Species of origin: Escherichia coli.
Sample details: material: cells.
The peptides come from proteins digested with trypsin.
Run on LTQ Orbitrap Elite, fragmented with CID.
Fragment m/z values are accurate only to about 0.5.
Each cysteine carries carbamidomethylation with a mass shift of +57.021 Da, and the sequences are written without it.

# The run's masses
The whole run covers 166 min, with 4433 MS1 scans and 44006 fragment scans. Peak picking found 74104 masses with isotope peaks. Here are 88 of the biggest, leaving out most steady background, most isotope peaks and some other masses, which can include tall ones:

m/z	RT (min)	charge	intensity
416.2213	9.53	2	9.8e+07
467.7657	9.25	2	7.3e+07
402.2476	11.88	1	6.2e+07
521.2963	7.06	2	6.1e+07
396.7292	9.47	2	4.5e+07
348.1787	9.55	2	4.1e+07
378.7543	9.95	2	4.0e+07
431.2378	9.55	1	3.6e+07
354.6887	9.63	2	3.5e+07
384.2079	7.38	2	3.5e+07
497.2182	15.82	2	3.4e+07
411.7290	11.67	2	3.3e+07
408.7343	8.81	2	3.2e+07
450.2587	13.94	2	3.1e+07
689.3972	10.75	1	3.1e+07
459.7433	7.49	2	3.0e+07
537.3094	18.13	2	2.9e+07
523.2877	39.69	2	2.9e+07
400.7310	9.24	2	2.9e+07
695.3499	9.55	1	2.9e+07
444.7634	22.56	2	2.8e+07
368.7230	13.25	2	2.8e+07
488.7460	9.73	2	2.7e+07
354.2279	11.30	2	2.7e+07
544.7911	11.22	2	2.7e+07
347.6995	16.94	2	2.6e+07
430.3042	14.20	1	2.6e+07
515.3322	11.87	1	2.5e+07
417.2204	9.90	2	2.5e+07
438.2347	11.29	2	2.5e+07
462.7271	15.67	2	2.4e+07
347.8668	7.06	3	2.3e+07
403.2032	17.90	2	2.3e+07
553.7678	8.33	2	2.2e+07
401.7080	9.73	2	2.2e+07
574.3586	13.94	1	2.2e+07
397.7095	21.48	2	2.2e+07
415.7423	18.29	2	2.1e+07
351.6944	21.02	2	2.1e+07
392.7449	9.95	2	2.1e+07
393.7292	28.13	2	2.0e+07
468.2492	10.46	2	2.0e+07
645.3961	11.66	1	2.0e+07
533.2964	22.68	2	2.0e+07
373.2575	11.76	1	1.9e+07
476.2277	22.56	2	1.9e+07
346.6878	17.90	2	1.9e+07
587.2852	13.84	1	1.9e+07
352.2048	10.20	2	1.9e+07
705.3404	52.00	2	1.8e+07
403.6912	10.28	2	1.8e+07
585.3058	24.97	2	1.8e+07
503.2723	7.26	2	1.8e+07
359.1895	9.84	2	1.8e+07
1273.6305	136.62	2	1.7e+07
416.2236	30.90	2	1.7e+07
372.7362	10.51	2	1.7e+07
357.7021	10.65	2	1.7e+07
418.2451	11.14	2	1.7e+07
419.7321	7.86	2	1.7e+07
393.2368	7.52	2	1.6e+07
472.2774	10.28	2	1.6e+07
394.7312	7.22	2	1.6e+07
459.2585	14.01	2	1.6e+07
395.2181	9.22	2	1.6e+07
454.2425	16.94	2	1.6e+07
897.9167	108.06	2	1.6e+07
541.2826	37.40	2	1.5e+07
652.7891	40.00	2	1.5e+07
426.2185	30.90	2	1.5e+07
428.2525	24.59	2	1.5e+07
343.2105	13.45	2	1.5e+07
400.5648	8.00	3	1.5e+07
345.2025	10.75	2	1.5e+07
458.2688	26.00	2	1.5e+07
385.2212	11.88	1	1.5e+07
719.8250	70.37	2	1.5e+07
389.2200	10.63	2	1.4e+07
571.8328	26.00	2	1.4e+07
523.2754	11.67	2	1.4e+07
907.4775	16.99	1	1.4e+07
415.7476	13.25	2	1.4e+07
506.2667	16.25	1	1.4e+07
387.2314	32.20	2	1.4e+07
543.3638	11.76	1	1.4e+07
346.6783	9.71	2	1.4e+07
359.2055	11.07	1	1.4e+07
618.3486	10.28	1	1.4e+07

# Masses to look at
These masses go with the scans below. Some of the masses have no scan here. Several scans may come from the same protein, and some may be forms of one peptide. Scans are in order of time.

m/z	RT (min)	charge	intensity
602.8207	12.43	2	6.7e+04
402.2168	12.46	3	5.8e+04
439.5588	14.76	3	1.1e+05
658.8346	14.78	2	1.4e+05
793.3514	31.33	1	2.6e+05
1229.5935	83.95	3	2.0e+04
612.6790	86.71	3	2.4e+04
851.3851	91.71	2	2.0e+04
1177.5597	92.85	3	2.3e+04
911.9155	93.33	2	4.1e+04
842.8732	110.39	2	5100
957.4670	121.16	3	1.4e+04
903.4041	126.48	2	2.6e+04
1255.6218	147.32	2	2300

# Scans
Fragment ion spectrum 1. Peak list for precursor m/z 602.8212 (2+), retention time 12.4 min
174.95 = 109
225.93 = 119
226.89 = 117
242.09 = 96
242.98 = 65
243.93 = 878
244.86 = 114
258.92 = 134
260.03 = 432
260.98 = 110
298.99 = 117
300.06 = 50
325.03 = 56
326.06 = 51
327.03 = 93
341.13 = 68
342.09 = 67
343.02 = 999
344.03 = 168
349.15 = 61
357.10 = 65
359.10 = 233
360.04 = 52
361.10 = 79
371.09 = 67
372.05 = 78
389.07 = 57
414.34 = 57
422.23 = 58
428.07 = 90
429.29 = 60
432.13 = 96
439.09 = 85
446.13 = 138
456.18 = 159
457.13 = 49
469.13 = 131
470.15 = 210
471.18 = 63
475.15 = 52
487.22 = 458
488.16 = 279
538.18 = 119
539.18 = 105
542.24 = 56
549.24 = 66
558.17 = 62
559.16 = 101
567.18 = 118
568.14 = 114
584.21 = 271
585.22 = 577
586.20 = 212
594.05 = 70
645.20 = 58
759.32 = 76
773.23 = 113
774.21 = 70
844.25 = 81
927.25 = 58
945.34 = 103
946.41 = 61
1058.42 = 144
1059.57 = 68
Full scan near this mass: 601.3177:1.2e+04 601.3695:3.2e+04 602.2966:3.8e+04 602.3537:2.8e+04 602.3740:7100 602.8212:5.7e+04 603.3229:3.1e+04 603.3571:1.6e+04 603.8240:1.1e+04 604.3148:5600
First choice: SSRDQAQATLK (confidence 0.99)
Peak annotations: 174.95 [b(2)+], 242.09 [y(2)-H2O+], 260.03 [y(2)+], 361.10 [y(3)+], 428.07 [b(4)-H2O+], 432.13 [y(4)+], 446.13 [b(4)+], 542.24 [y(5)-H2O+], 559.16 [y(10)++], 645.20 [b(6)+], 759.32 [y(7)+], 773.23 [b(7)+], 774.21 [b(7)+ isotope], 844.25 [b(8)+], 927.25 [b(9)-H2O+], 945.34 [b(9)+], 946.41 [b(9)+ isotope], 1058.42 [b(10)+], 1059.57 [b(10)+ isotope]

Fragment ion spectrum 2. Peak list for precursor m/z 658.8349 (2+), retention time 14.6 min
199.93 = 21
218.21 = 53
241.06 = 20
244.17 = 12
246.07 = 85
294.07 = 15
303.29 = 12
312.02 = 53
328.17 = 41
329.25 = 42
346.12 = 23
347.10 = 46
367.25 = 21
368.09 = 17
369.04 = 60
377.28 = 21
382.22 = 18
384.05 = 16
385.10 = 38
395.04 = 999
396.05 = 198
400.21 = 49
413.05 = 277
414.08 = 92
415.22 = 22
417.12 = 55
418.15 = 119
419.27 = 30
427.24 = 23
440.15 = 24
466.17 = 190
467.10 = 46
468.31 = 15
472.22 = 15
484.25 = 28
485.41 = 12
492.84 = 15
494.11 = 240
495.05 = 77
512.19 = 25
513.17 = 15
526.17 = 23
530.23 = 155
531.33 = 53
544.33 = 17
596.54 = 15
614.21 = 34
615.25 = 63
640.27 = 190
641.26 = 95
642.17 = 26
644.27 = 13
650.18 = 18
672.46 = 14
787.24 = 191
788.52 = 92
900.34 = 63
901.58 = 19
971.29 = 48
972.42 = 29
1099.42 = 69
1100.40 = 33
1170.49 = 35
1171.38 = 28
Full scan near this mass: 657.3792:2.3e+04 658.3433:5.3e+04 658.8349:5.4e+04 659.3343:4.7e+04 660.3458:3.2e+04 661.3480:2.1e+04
First choice: SGNREQDIAQAK (confidence 0.99)
Peak annotations: 218.21 [y(2)+], 241.06 [b(3)-H2O+], 328.17 [y(3)-H2O+], 346.12 [y(3)+], 400.21 [y(4)-NH3+], 417.12 [y(4)+], 512.19 [y(5)-H2O+], 526.17 [b(5)-H2O+], 530.23 [y(5)+], 531.33 [y(5)+ isotope], 615.25 [y(11)++], 787.24 [b(7)+], 900.34 [b(8)+], 971.29 [b(9)+], 972.42 [b(9)+ isotope], 1099.42 [b(10)+], 1100.40 [b(10)+ isotope], 1170.49 [b(11)+], 1171.38 [b(11)+ isotope]

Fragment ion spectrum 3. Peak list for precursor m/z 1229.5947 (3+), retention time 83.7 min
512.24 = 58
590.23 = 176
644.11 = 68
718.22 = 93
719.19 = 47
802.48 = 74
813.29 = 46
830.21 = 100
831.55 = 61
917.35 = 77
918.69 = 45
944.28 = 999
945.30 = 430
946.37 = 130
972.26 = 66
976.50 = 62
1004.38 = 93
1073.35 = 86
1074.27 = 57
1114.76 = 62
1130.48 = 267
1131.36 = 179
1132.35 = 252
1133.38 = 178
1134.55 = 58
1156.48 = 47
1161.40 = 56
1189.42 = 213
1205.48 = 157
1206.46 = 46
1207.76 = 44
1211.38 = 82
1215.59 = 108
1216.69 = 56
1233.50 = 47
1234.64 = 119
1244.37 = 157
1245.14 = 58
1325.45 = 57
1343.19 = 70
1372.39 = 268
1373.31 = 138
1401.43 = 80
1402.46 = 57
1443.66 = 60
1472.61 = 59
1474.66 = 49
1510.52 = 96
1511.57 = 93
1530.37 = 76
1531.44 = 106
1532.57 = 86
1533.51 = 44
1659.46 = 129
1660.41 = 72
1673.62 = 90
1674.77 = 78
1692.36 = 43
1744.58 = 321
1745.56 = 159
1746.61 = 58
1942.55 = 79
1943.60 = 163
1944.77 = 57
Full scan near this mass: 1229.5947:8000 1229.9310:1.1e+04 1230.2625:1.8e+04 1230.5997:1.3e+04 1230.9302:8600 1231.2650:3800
First choice: RAGYPVSVSSGATPAASNAPSVESAQNGEPEQGNMLR (confidence 0.99)
Peak annotations: 590.23 [y(5)+], 644.11 [b(6)+], 718.22 [y(6)+], 719.19 [y(6)+ isotope], 813.29 [b(8)-NH3+], 830.21 [b(8)+ or y(7)-NH3+], 917.35 [b(9)+], 944.28 [y(8)+], 945.30 [y(8)+ isotope], 1004.38 [b(10)+], 1073.35 [y(9)+], 1074.27 [y(9)+ isotope], 1130.48 [y(10)+], 1131.36 [y(10)+ isotope], 1132.35 [b(12)+], 1133.38 [b(12)+ isotope], 1205.48 [a(13)+], 1233.50 [b(13)+], 1244.37 [y(11)+], 1372.39 [y(12)+], 1373.31 [y(12)+ isotope], 1401.43 [b(15)+], 1402.46 [b(15)+ isotope], 1443.66 [y(13)+], 1472.61 [b(16)+], 1530.37 [y(14)+], 1659.46 [y(15)+], 1660.41 [y(15)+ isotope], 1673.62 [b(18)+], 1674.77 [b(18)+ isotope], 1744.58 [b(19)+], 1745.56 [b(19)+ isotope], 1942.55 [y(18)+]

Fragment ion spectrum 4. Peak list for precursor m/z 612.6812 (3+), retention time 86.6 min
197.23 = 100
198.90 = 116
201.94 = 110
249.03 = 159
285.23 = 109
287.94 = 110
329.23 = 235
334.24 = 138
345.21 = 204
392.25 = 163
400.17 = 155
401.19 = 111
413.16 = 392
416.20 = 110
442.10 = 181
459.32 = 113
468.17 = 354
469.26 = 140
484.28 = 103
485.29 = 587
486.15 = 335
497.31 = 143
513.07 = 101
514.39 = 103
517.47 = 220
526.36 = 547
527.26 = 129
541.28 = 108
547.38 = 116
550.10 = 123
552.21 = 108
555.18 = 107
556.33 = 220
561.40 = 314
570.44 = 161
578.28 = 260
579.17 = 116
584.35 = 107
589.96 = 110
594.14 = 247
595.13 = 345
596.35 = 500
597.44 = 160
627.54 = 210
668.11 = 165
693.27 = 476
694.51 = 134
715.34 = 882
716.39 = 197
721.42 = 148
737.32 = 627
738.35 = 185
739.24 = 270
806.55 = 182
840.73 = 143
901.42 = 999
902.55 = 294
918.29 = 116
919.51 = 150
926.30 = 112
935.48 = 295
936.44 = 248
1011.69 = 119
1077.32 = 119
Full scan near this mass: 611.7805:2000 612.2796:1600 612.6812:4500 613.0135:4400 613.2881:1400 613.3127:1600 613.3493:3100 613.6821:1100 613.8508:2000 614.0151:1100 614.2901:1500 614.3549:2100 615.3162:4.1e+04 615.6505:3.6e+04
First choice: VGQKIPNPTWTPTAGIR (confidence 0.99)
Peak annotations: 285.23 [b(3)+], 345.21 [y(3)+], 413.16 [b(4)+], 416.20 [y(4)+], 459.32 [b(9)-H2O++], 468.17 [b(9)++], 526.36 [b(5)+], 527.26 [b(5)+ isotope], 552.21 [b(10)-H2O++], 561.40 [b(10)++], 715.34 [y(7)+], 716.39 [y(7)+ isotope], 737.32 [b(7)+], 738.35 [b(7)+ isotope], 840.73 [y(15)++], 901.42 [y(8)+], 902.55 [y(8)+ isotope], 935.48 [b(9)+]

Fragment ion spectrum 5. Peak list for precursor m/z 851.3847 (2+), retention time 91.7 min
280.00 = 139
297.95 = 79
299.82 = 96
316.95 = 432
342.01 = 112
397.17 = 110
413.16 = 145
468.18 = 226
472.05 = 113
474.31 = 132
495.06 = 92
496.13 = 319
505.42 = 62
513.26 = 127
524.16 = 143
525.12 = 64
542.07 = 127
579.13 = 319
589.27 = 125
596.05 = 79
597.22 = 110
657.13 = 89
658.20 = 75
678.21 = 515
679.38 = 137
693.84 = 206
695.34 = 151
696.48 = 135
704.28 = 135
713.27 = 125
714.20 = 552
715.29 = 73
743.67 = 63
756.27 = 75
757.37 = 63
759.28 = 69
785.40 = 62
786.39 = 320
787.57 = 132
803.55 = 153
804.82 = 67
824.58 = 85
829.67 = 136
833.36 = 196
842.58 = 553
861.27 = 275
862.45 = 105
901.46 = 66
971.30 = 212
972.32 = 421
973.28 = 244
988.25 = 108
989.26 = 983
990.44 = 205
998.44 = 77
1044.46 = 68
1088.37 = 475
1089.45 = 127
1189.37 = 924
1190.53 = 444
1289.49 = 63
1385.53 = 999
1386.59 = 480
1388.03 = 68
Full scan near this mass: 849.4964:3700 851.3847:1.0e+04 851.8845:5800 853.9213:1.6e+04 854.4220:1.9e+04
First choice: QGMPVTVQFGDEAGHE (confidence 0.99)
Peak annotations: 316.95 [b(3)+], 342.01 [y(3)+], 397.17 [b(4)-NH3+], 413.16 [y(4)+], 495.06 [b(5)-H2O+ or y(9)++], 496.13 [b(5)-NH3+], 513.26 [b(5)+], 524.16 [y(5)-H2O+], 542.07 [y(5)+], 596.05 [b(6)-H2O+], 597.22 [b(6)-NH3+], 657.13 [y(6)+], 695.34 [b(7)-H2O+], 713.27 [b(7)+], 714.20 [y(7)+], 715.29 [y(7)+ isotope], 759.28 [y(14)++], 842.58 [precursor-H2O++], 861.27 [y(8)+], 862.45 [y(8)+ isotope], 971.30 [y(9)-H2O+ or b(9)-NH3+], 972.32 [y(9)-NH3+], 973.28 [y(9)-NH3+ isotope], 989.26 [y(9)+], 990.44 [y(9)+ isotope], 1088.37 [y(10)+], 1089.45 [y(10)+ isotope], 1189.37 [y(11)+], 1190.53 [y(11)+ isotope], 1289.49 [b(12)+], 1385.53 [y(13)+], 1386.59 [y(13)+ isotope]

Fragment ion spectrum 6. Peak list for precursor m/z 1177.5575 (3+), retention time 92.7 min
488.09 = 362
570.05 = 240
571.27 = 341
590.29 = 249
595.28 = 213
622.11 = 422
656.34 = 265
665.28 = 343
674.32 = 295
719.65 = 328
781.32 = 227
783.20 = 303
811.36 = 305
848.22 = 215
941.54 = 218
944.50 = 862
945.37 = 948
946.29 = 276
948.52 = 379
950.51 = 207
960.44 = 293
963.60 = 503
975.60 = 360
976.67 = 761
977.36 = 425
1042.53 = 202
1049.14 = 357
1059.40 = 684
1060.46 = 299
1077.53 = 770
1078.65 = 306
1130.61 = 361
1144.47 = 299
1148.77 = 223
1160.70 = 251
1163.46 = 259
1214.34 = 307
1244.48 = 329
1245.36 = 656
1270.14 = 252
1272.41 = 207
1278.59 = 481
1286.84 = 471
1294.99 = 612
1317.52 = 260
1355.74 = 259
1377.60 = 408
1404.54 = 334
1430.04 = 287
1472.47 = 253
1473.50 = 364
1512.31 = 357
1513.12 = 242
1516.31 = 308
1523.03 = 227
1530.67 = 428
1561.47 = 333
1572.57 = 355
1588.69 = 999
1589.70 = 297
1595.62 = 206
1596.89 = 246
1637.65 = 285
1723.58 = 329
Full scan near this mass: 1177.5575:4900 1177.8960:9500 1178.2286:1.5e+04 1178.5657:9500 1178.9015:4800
Relative to scan 3, the neutral mass is about 156.11 Da lighter. Shared peaks include that scan's y(5)+, y(8)+, y(10)+, y(11)+ and y(14)+. Shifted by that mass: that scan's b(6)+ to 488.09 (b(5)+ here), b(10)+ to 848.22 (b(9)+ here), b(13)+ to 1077.53 (b(12)+ here), b(19)+ to 1588.69 (b(18)+ here).
First choice: AGYPVSVSSGATPAASNAPSVESAQNGEPEQGNMLR (confidence 0.90)
Peak annotations: 488.09 [b(5)+], 590.29 [y(5)+], 656.34 [b(7)-H2O+], 674.32 [b(7)+], 848.22 [b(9)+], 944.50 [y(8)+], 1077.53 [b(12)+], 1078.65 [b(12)+ isotope], 1130.61 [y(10)+], 1144.47 [b(25)++], 1244.48 [y(11)+], 1278.59 [y(25)++], 1530.67 [y(14)+], 1588.69 [b(18)+], 1589.70 [b(18)+ isotope]

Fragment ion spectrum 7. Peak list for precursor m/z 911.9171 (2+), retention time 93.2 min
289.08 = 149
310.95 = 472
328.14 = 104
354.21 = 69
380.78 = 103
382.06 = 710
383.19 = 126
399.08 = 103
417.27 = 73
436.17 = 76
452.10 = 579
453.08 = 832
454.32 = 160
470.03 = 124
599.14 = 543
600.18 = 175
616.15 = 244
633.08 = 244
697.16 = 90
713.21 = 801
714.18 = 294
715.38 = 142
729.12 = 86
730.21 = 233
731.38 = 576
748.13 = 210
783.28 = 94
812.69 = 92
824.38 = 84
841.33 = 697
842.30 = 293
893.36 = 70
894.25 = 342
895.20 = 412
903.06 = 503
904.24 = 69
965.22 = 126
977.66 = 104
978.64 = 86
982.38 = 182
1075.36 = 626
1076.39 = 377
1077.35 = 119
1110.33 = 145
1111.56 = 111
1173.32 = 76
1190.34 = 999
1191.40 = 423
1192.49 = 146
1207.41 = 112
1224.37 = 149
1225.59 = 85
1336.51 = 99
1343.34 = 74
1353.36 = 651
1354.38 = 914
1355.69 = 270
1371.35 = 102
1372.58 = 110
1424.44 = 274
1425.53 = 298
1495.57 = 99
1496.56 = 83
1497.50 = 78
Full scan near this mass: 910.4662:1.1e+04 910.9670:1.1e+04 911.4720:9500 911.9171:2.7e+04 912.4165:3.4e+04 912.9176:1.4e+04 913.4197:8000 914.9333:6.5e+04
First choice: QAQAAYDYAQNFYNR (confidence 0.99)
Peak annotations: 289.08 [y(2)+], 310.95 [b(3)-NH3+], 328.14 [b(3)+], 382.06 [b(4)-NH3+], 383.19 [b(4)-NH3+ isotope], 399.08 [b(4)+], 452.10 [y(3)+], 453.08 [b(5)-NH3+], 470.03 [b(5)+], 599.14 [y(4)+], 600.18 [y(4)+ isotope], 616.15 [b(6)-NH3+], 633.08 [b(6)+], 713.21 [y(5)+], 714.18 [y(5)+ isotope], 730.21 [b(7)-H2O+], 748.13 [b(7)+], 812.69 [y(13)++], 841.33 [y(6)+], 842.30 [y(6)+ isotope], 893.36 [b(8)-H2O+], 903.06 [precursor-H2O++], 965.22 [b(9)-NH3+], 982.38 [b(9)+], 1075.36 [y(8)+], 1076.39 [y(8)+ isotope], 1110.33 [b(10)+], 1173.32 [y(9)-NH3+], 1190.34 [y(9)+], 1191.40 [y(9)+ isotope], 1207.41 [b(11)-NH3+], 1224.37 [b(11)+], 1336.51 [y(10)-NH3+], 1343.34 [a(12)+], 1353.36 [y(10)+], 1371.35 [b(12)+], 1424.44 [y(11)+], 1425.53 [y(11)+ isotope], 1495.57 [y(12)+], 1496.56 [y(12)+ isotope]

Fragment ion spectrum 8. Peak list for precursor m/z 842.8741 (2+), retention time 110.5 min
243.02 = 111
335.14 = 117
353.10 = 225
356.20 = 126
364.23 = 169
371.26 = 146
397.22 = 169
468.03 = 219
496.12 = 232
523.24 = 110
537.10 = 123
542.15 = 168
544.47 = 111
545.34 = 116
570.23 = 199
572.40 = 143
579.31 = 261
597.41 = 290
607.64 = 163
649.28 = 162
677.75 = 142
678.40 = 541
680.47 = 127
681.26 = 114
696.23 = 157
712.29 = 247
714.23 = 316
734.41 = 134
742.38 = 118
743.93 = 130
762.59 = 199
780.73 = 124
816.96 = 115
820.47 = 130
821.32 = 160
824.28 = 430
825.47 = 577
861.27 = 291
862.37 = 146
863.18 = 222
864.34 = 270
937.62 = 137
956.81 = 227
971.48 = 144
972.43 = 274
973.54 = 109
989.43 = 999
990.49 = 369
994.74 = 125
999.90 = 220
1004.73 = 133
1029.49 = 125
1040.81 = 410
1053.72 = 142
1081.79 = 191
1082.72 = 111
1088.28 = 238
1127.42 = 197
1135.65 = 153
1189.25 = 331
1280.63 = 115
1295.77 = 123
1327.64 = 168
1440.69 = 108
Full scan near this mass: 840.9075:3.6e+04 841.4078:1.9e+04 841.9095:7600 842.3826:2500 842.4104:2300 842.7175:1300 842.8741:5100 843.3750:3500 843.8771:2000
Compared with scan 5, this peptide measures about 17.02 Da lighter. Shared peaks include scan 5's y(5)+, y(7)+, y(8)+, y(9)+, y(10)+ and y(11)+. Shifted by that mass: scan 5's b(5)+ to 496.12, b(7)+ to 696.23.
First choice: (-17.03)-QGMPVTVQFGDEAGHE (confidence 0.90)
Peak annotations: 397.22 [b(4)+], 468.03 [a(5)+], 496.12 [b(5)+], 542.15 [y(5)+], 579.31 [b(6)-H2O+], 597.41 [b(6)+], 678.40 [b(7)-H2O+], 696.23 [b(7)+], 714.23 [y(7)+], 824.28 [b(8)+], 861.27 [y(8)+], 862.37 [y(8)+ isotope], 971.48 [b(9)+], 989.43 [y(9)+], 990.49 [y(9)+ isotope], 1088.28 [y(10)+], 1189.25 [y(11)+]

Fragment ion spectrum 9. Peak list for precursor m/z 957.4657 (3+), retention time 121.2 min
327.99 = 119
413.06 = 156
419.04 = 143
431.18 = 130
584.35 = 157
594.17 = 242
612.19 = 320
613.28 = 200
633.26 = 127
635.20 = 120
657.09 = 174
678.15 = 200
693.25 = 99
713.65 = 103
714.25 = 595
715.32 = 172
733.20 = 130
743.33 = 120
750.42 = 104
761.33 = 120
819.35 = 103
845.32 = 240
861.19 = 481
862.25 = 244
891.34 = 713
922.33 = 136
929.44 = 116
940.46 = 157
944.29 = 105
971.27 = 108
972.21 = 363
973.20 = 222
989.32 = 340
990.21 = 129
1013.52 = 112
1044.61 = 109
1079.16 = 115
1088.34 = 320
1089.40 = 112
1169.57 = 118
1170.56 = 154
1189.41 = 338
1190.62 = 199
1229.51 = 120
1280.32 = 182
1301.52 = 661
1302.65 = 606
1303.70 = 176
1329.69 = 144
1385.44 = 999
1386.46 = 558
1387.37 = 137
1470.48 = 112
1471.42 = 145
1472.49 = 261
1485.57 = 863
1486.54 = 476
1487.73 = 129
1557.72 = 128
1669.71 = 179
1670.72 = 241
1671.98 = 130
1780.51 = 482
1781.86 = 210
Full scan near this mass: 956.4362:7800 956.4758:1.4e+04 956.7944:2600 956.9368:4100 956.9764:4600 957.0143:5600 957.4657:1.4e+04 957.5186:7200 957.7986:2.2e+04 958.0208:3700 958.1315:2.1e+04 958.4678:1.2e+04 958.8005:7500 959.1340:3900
Against scan 5, this peptide measures about 1168.62 Da heavier. Recurring here: scan 5's y(4)+, y(6)+, y(8)+, y(9)+, y(10)+, y(11)+ and y(13)+. Moved by the same mass: scan 5's b(3)+ to 1485.57 (b(14)+ here).
First choice: IVVTDADDALRQGMPVTVQFGDEAGHE (confidence 0.99)
Peak annotations: 413.06 [y(4)+], 431.18 [y(8)++], 657.09 [y(6)+], 678.15 [b(13)++], 693.25 [y(13)++], 714.25 [b(7)+ or y(7)+], 743.33 [b(14)++], 861.19 [y(8)+], 862.25 [y(8)+ isotope], 929.44 [y(17)++], 971.27 [y(9)-H2O+], 989.32 [y(9)+], 990.21 [y(9)+ isotope], 1013.52 [b(10)+], 1079.16 [b(20)++ or y(20)++], 1088.34 [y(10)+], 1089.40 [y(10)+ isotope], 1169.57 [b(11)+], 1189.41 [y(11)+], 1229.51 [b(23)++ or y(23)++], 1280.32 [y(24)++], 1329.69 [y(25)++], 1385.44 [y(13)+], 1386.46 [y(13)+ isotope], 1485.57 [b(14)+], 1486.54 [b(14)+ isotope]

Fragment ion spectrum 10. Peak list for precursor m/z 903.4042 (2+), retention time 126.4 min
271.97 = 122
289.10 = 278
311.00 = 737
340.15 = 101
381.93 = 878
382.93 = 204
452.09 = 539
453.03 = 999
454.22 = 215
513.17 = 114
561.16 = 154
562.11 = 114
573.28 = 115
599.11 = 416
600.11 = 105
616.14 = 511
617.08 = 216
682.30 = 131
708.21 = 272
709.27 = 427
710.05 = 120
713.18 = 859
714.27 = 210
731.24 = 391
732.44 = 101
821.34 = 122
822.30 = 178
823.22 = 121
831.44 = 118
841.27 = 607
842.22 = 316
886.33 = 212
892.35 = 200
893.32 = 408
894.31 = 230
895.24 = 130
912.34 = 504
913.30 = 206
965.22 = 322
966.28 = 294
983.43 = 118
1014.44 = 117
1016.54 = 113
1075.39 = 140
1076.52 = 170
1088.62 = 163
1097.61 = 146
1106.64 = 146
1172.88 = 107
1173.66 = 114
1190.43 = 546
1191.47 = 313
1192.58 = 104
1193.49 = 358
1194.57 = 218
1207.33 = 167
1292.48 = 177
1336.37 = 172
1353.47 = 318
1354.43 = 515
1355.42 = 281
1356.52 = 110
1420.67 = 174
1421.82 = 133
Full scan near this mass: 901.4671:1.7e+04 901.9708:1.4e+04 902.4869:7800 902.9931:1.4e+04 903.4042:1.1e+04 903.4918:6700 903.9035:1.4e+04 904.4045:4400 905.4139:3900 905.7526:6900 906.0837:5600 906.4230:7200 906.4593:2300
Against scan 7, this peptide measures about 17.03 Da lighter. The peaks in common include scan 7's y(2)+, y(3)+, y(5)+, y(6)+, y(8)+, y(9)+ and y(10)+. Shifted by that mass: that scan's b(3)+ to 311.00, b(4)+ to 381.93, b(5)+ to 453.03, b(6)+ to 616.14, b(7)+ to 731.24.
First choice: (-17.03)-QAQAAYDYAQNFYNR (confidence 0.99)
Peak annotations: 271.97 [y(2)-NH3+], 289.10 [y(2)+], 311.00 [b(3)+], 381.93 [b(4)+], 382.93 [b(4)+ isotope], 452.09 [y(3)+], 453.03 [b(5)+], 454.22 [b(5)+ isotope], 599.11 [y(4)+ or b(6)-NH3+], 616.14 [b(6)+], 617.08 [b(6)+ isotope], 713.18 [y(5)+], 714.27 [y(5)+ isotope], 731.24 [b(7)+], 841.27 [y(6)+], 842.22 [y(6)+ isotope], 912.34 [y(7)+], 913.30 [y(7)+ isotope], 965.22 [b(9)+], 1075.39 [y(8)+], 1190.43 [y(9)+], 1191.47 [y(9)+ isotope], 1207.33 [b(11)+], 1336.37 [b(12)-H2O+ or y(10)-NH3+], 1353.47 [y(10)+], 1354.43 [b(12)+], 1355.42 [b(12)+ isotope]

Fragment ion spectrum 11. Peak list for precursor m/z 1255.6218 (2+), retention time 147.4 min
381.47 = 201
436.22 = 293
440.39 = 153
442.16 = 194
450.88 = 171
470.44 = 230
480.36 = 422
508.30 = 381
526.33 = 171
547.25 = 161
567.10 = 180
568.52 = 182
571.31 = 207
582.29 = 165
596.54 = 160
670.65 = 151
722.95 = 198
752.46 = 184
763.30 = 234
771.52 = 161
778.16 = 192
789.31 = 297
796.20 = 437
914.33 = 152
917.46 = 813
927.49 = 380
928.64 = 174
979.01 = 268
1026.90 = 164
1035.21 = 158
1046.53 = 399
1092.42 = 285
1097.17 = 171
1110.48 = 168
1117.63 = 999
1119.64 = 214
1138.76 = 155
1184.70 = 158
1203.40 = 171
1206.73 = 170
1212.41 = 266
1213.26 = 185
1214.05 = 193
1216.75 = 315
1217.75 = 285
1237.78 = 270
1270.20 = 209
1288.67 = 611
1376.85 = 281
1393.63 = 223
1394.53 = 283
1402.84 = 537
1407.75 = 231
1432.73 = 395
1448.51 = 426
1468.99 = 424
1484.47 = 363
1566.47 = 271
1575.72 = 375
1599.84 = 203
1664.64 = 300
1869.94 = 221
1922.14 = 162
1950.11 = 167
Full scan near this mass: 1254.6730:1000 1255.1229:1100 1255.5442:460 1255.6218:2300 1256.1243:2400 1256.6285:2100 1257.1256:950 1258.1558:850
First choice: MDLTQLEMFNAVAEAGSITQAAAK (confidence 0.90)
Peak annotations: 571.31 [b(5)-H2O+ or y(6)-H2O+], 771.52 [y(8)-H2O+], 789.31 [y(8)+], 917.46 [y(10)+], 1046.53 [y(11)+], 1092.42 [b(9)-NH3+], 1117.63 [y(12)+], 1216.75 [y(13)+], 1217.75 [y(13)+ isotope], 1393.63 [b(12)+], 1575.72 [b(14)-H2O+], 1664.64 [b(15)+], 1922.14 [y(19)+]

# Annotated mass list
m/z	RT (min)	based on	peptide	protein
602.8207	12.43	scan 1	SSRDQAQATLK	ybhG
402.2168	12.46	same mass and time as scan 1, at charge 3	SSRDQAQATLK	ybhG
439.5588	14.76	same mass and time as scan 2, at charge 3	SGNREQDIAQAK	ybhG
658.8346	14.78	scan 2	SGNREQDIAQAK	ybhG
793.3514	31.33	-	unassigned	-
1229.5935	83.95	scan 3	RAGYPVSVSSGATPAASNAPSVESAQNGEPEQGNMLR	ynhG
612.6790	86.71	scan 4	VGQKIPNPTWTPTAGIR	ynhG
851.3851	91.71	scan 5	QGMPVTVQFGDEAGHE	ybhG
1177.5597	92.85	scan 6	AGYPVSVSSGATPAASNAPSVESAQNGEPEQGNMLR	ynhG
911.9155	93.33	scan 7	QAQAAYDYAQNFYNR	ybhG
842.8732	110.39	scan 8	(-17.03)-QGMPVTVQFGDEAGHE	ybhG
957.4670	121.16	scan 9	IVVTDADDALRQGMPVTVQFGDEAGHE	ybhG
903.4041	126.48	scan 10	(-17.03)-QAQAAYDYAQNFYNR	ybhG
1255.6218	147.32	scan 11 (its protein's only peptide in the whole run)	MDLTQLEMFNAVAEAGSITQAAAK	yneJ (rests on one peptide)

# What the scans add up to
- Scans 1, 2, 5, 7, 8, 9 and 10: 5 peptides of UPF0194 membrane protein YbhG (ybhG, Q8X7Y9). These scans cover residues 119-133, 153-163, 174-185 and 306-332 of its 332 residues.
- Scans 3, 4 and 6: 3 peptides of Probable L,D-transpeptidase YnhG (ynhG, P76193). These scans cover residues 138-154 and 295-331 of its 334 residues.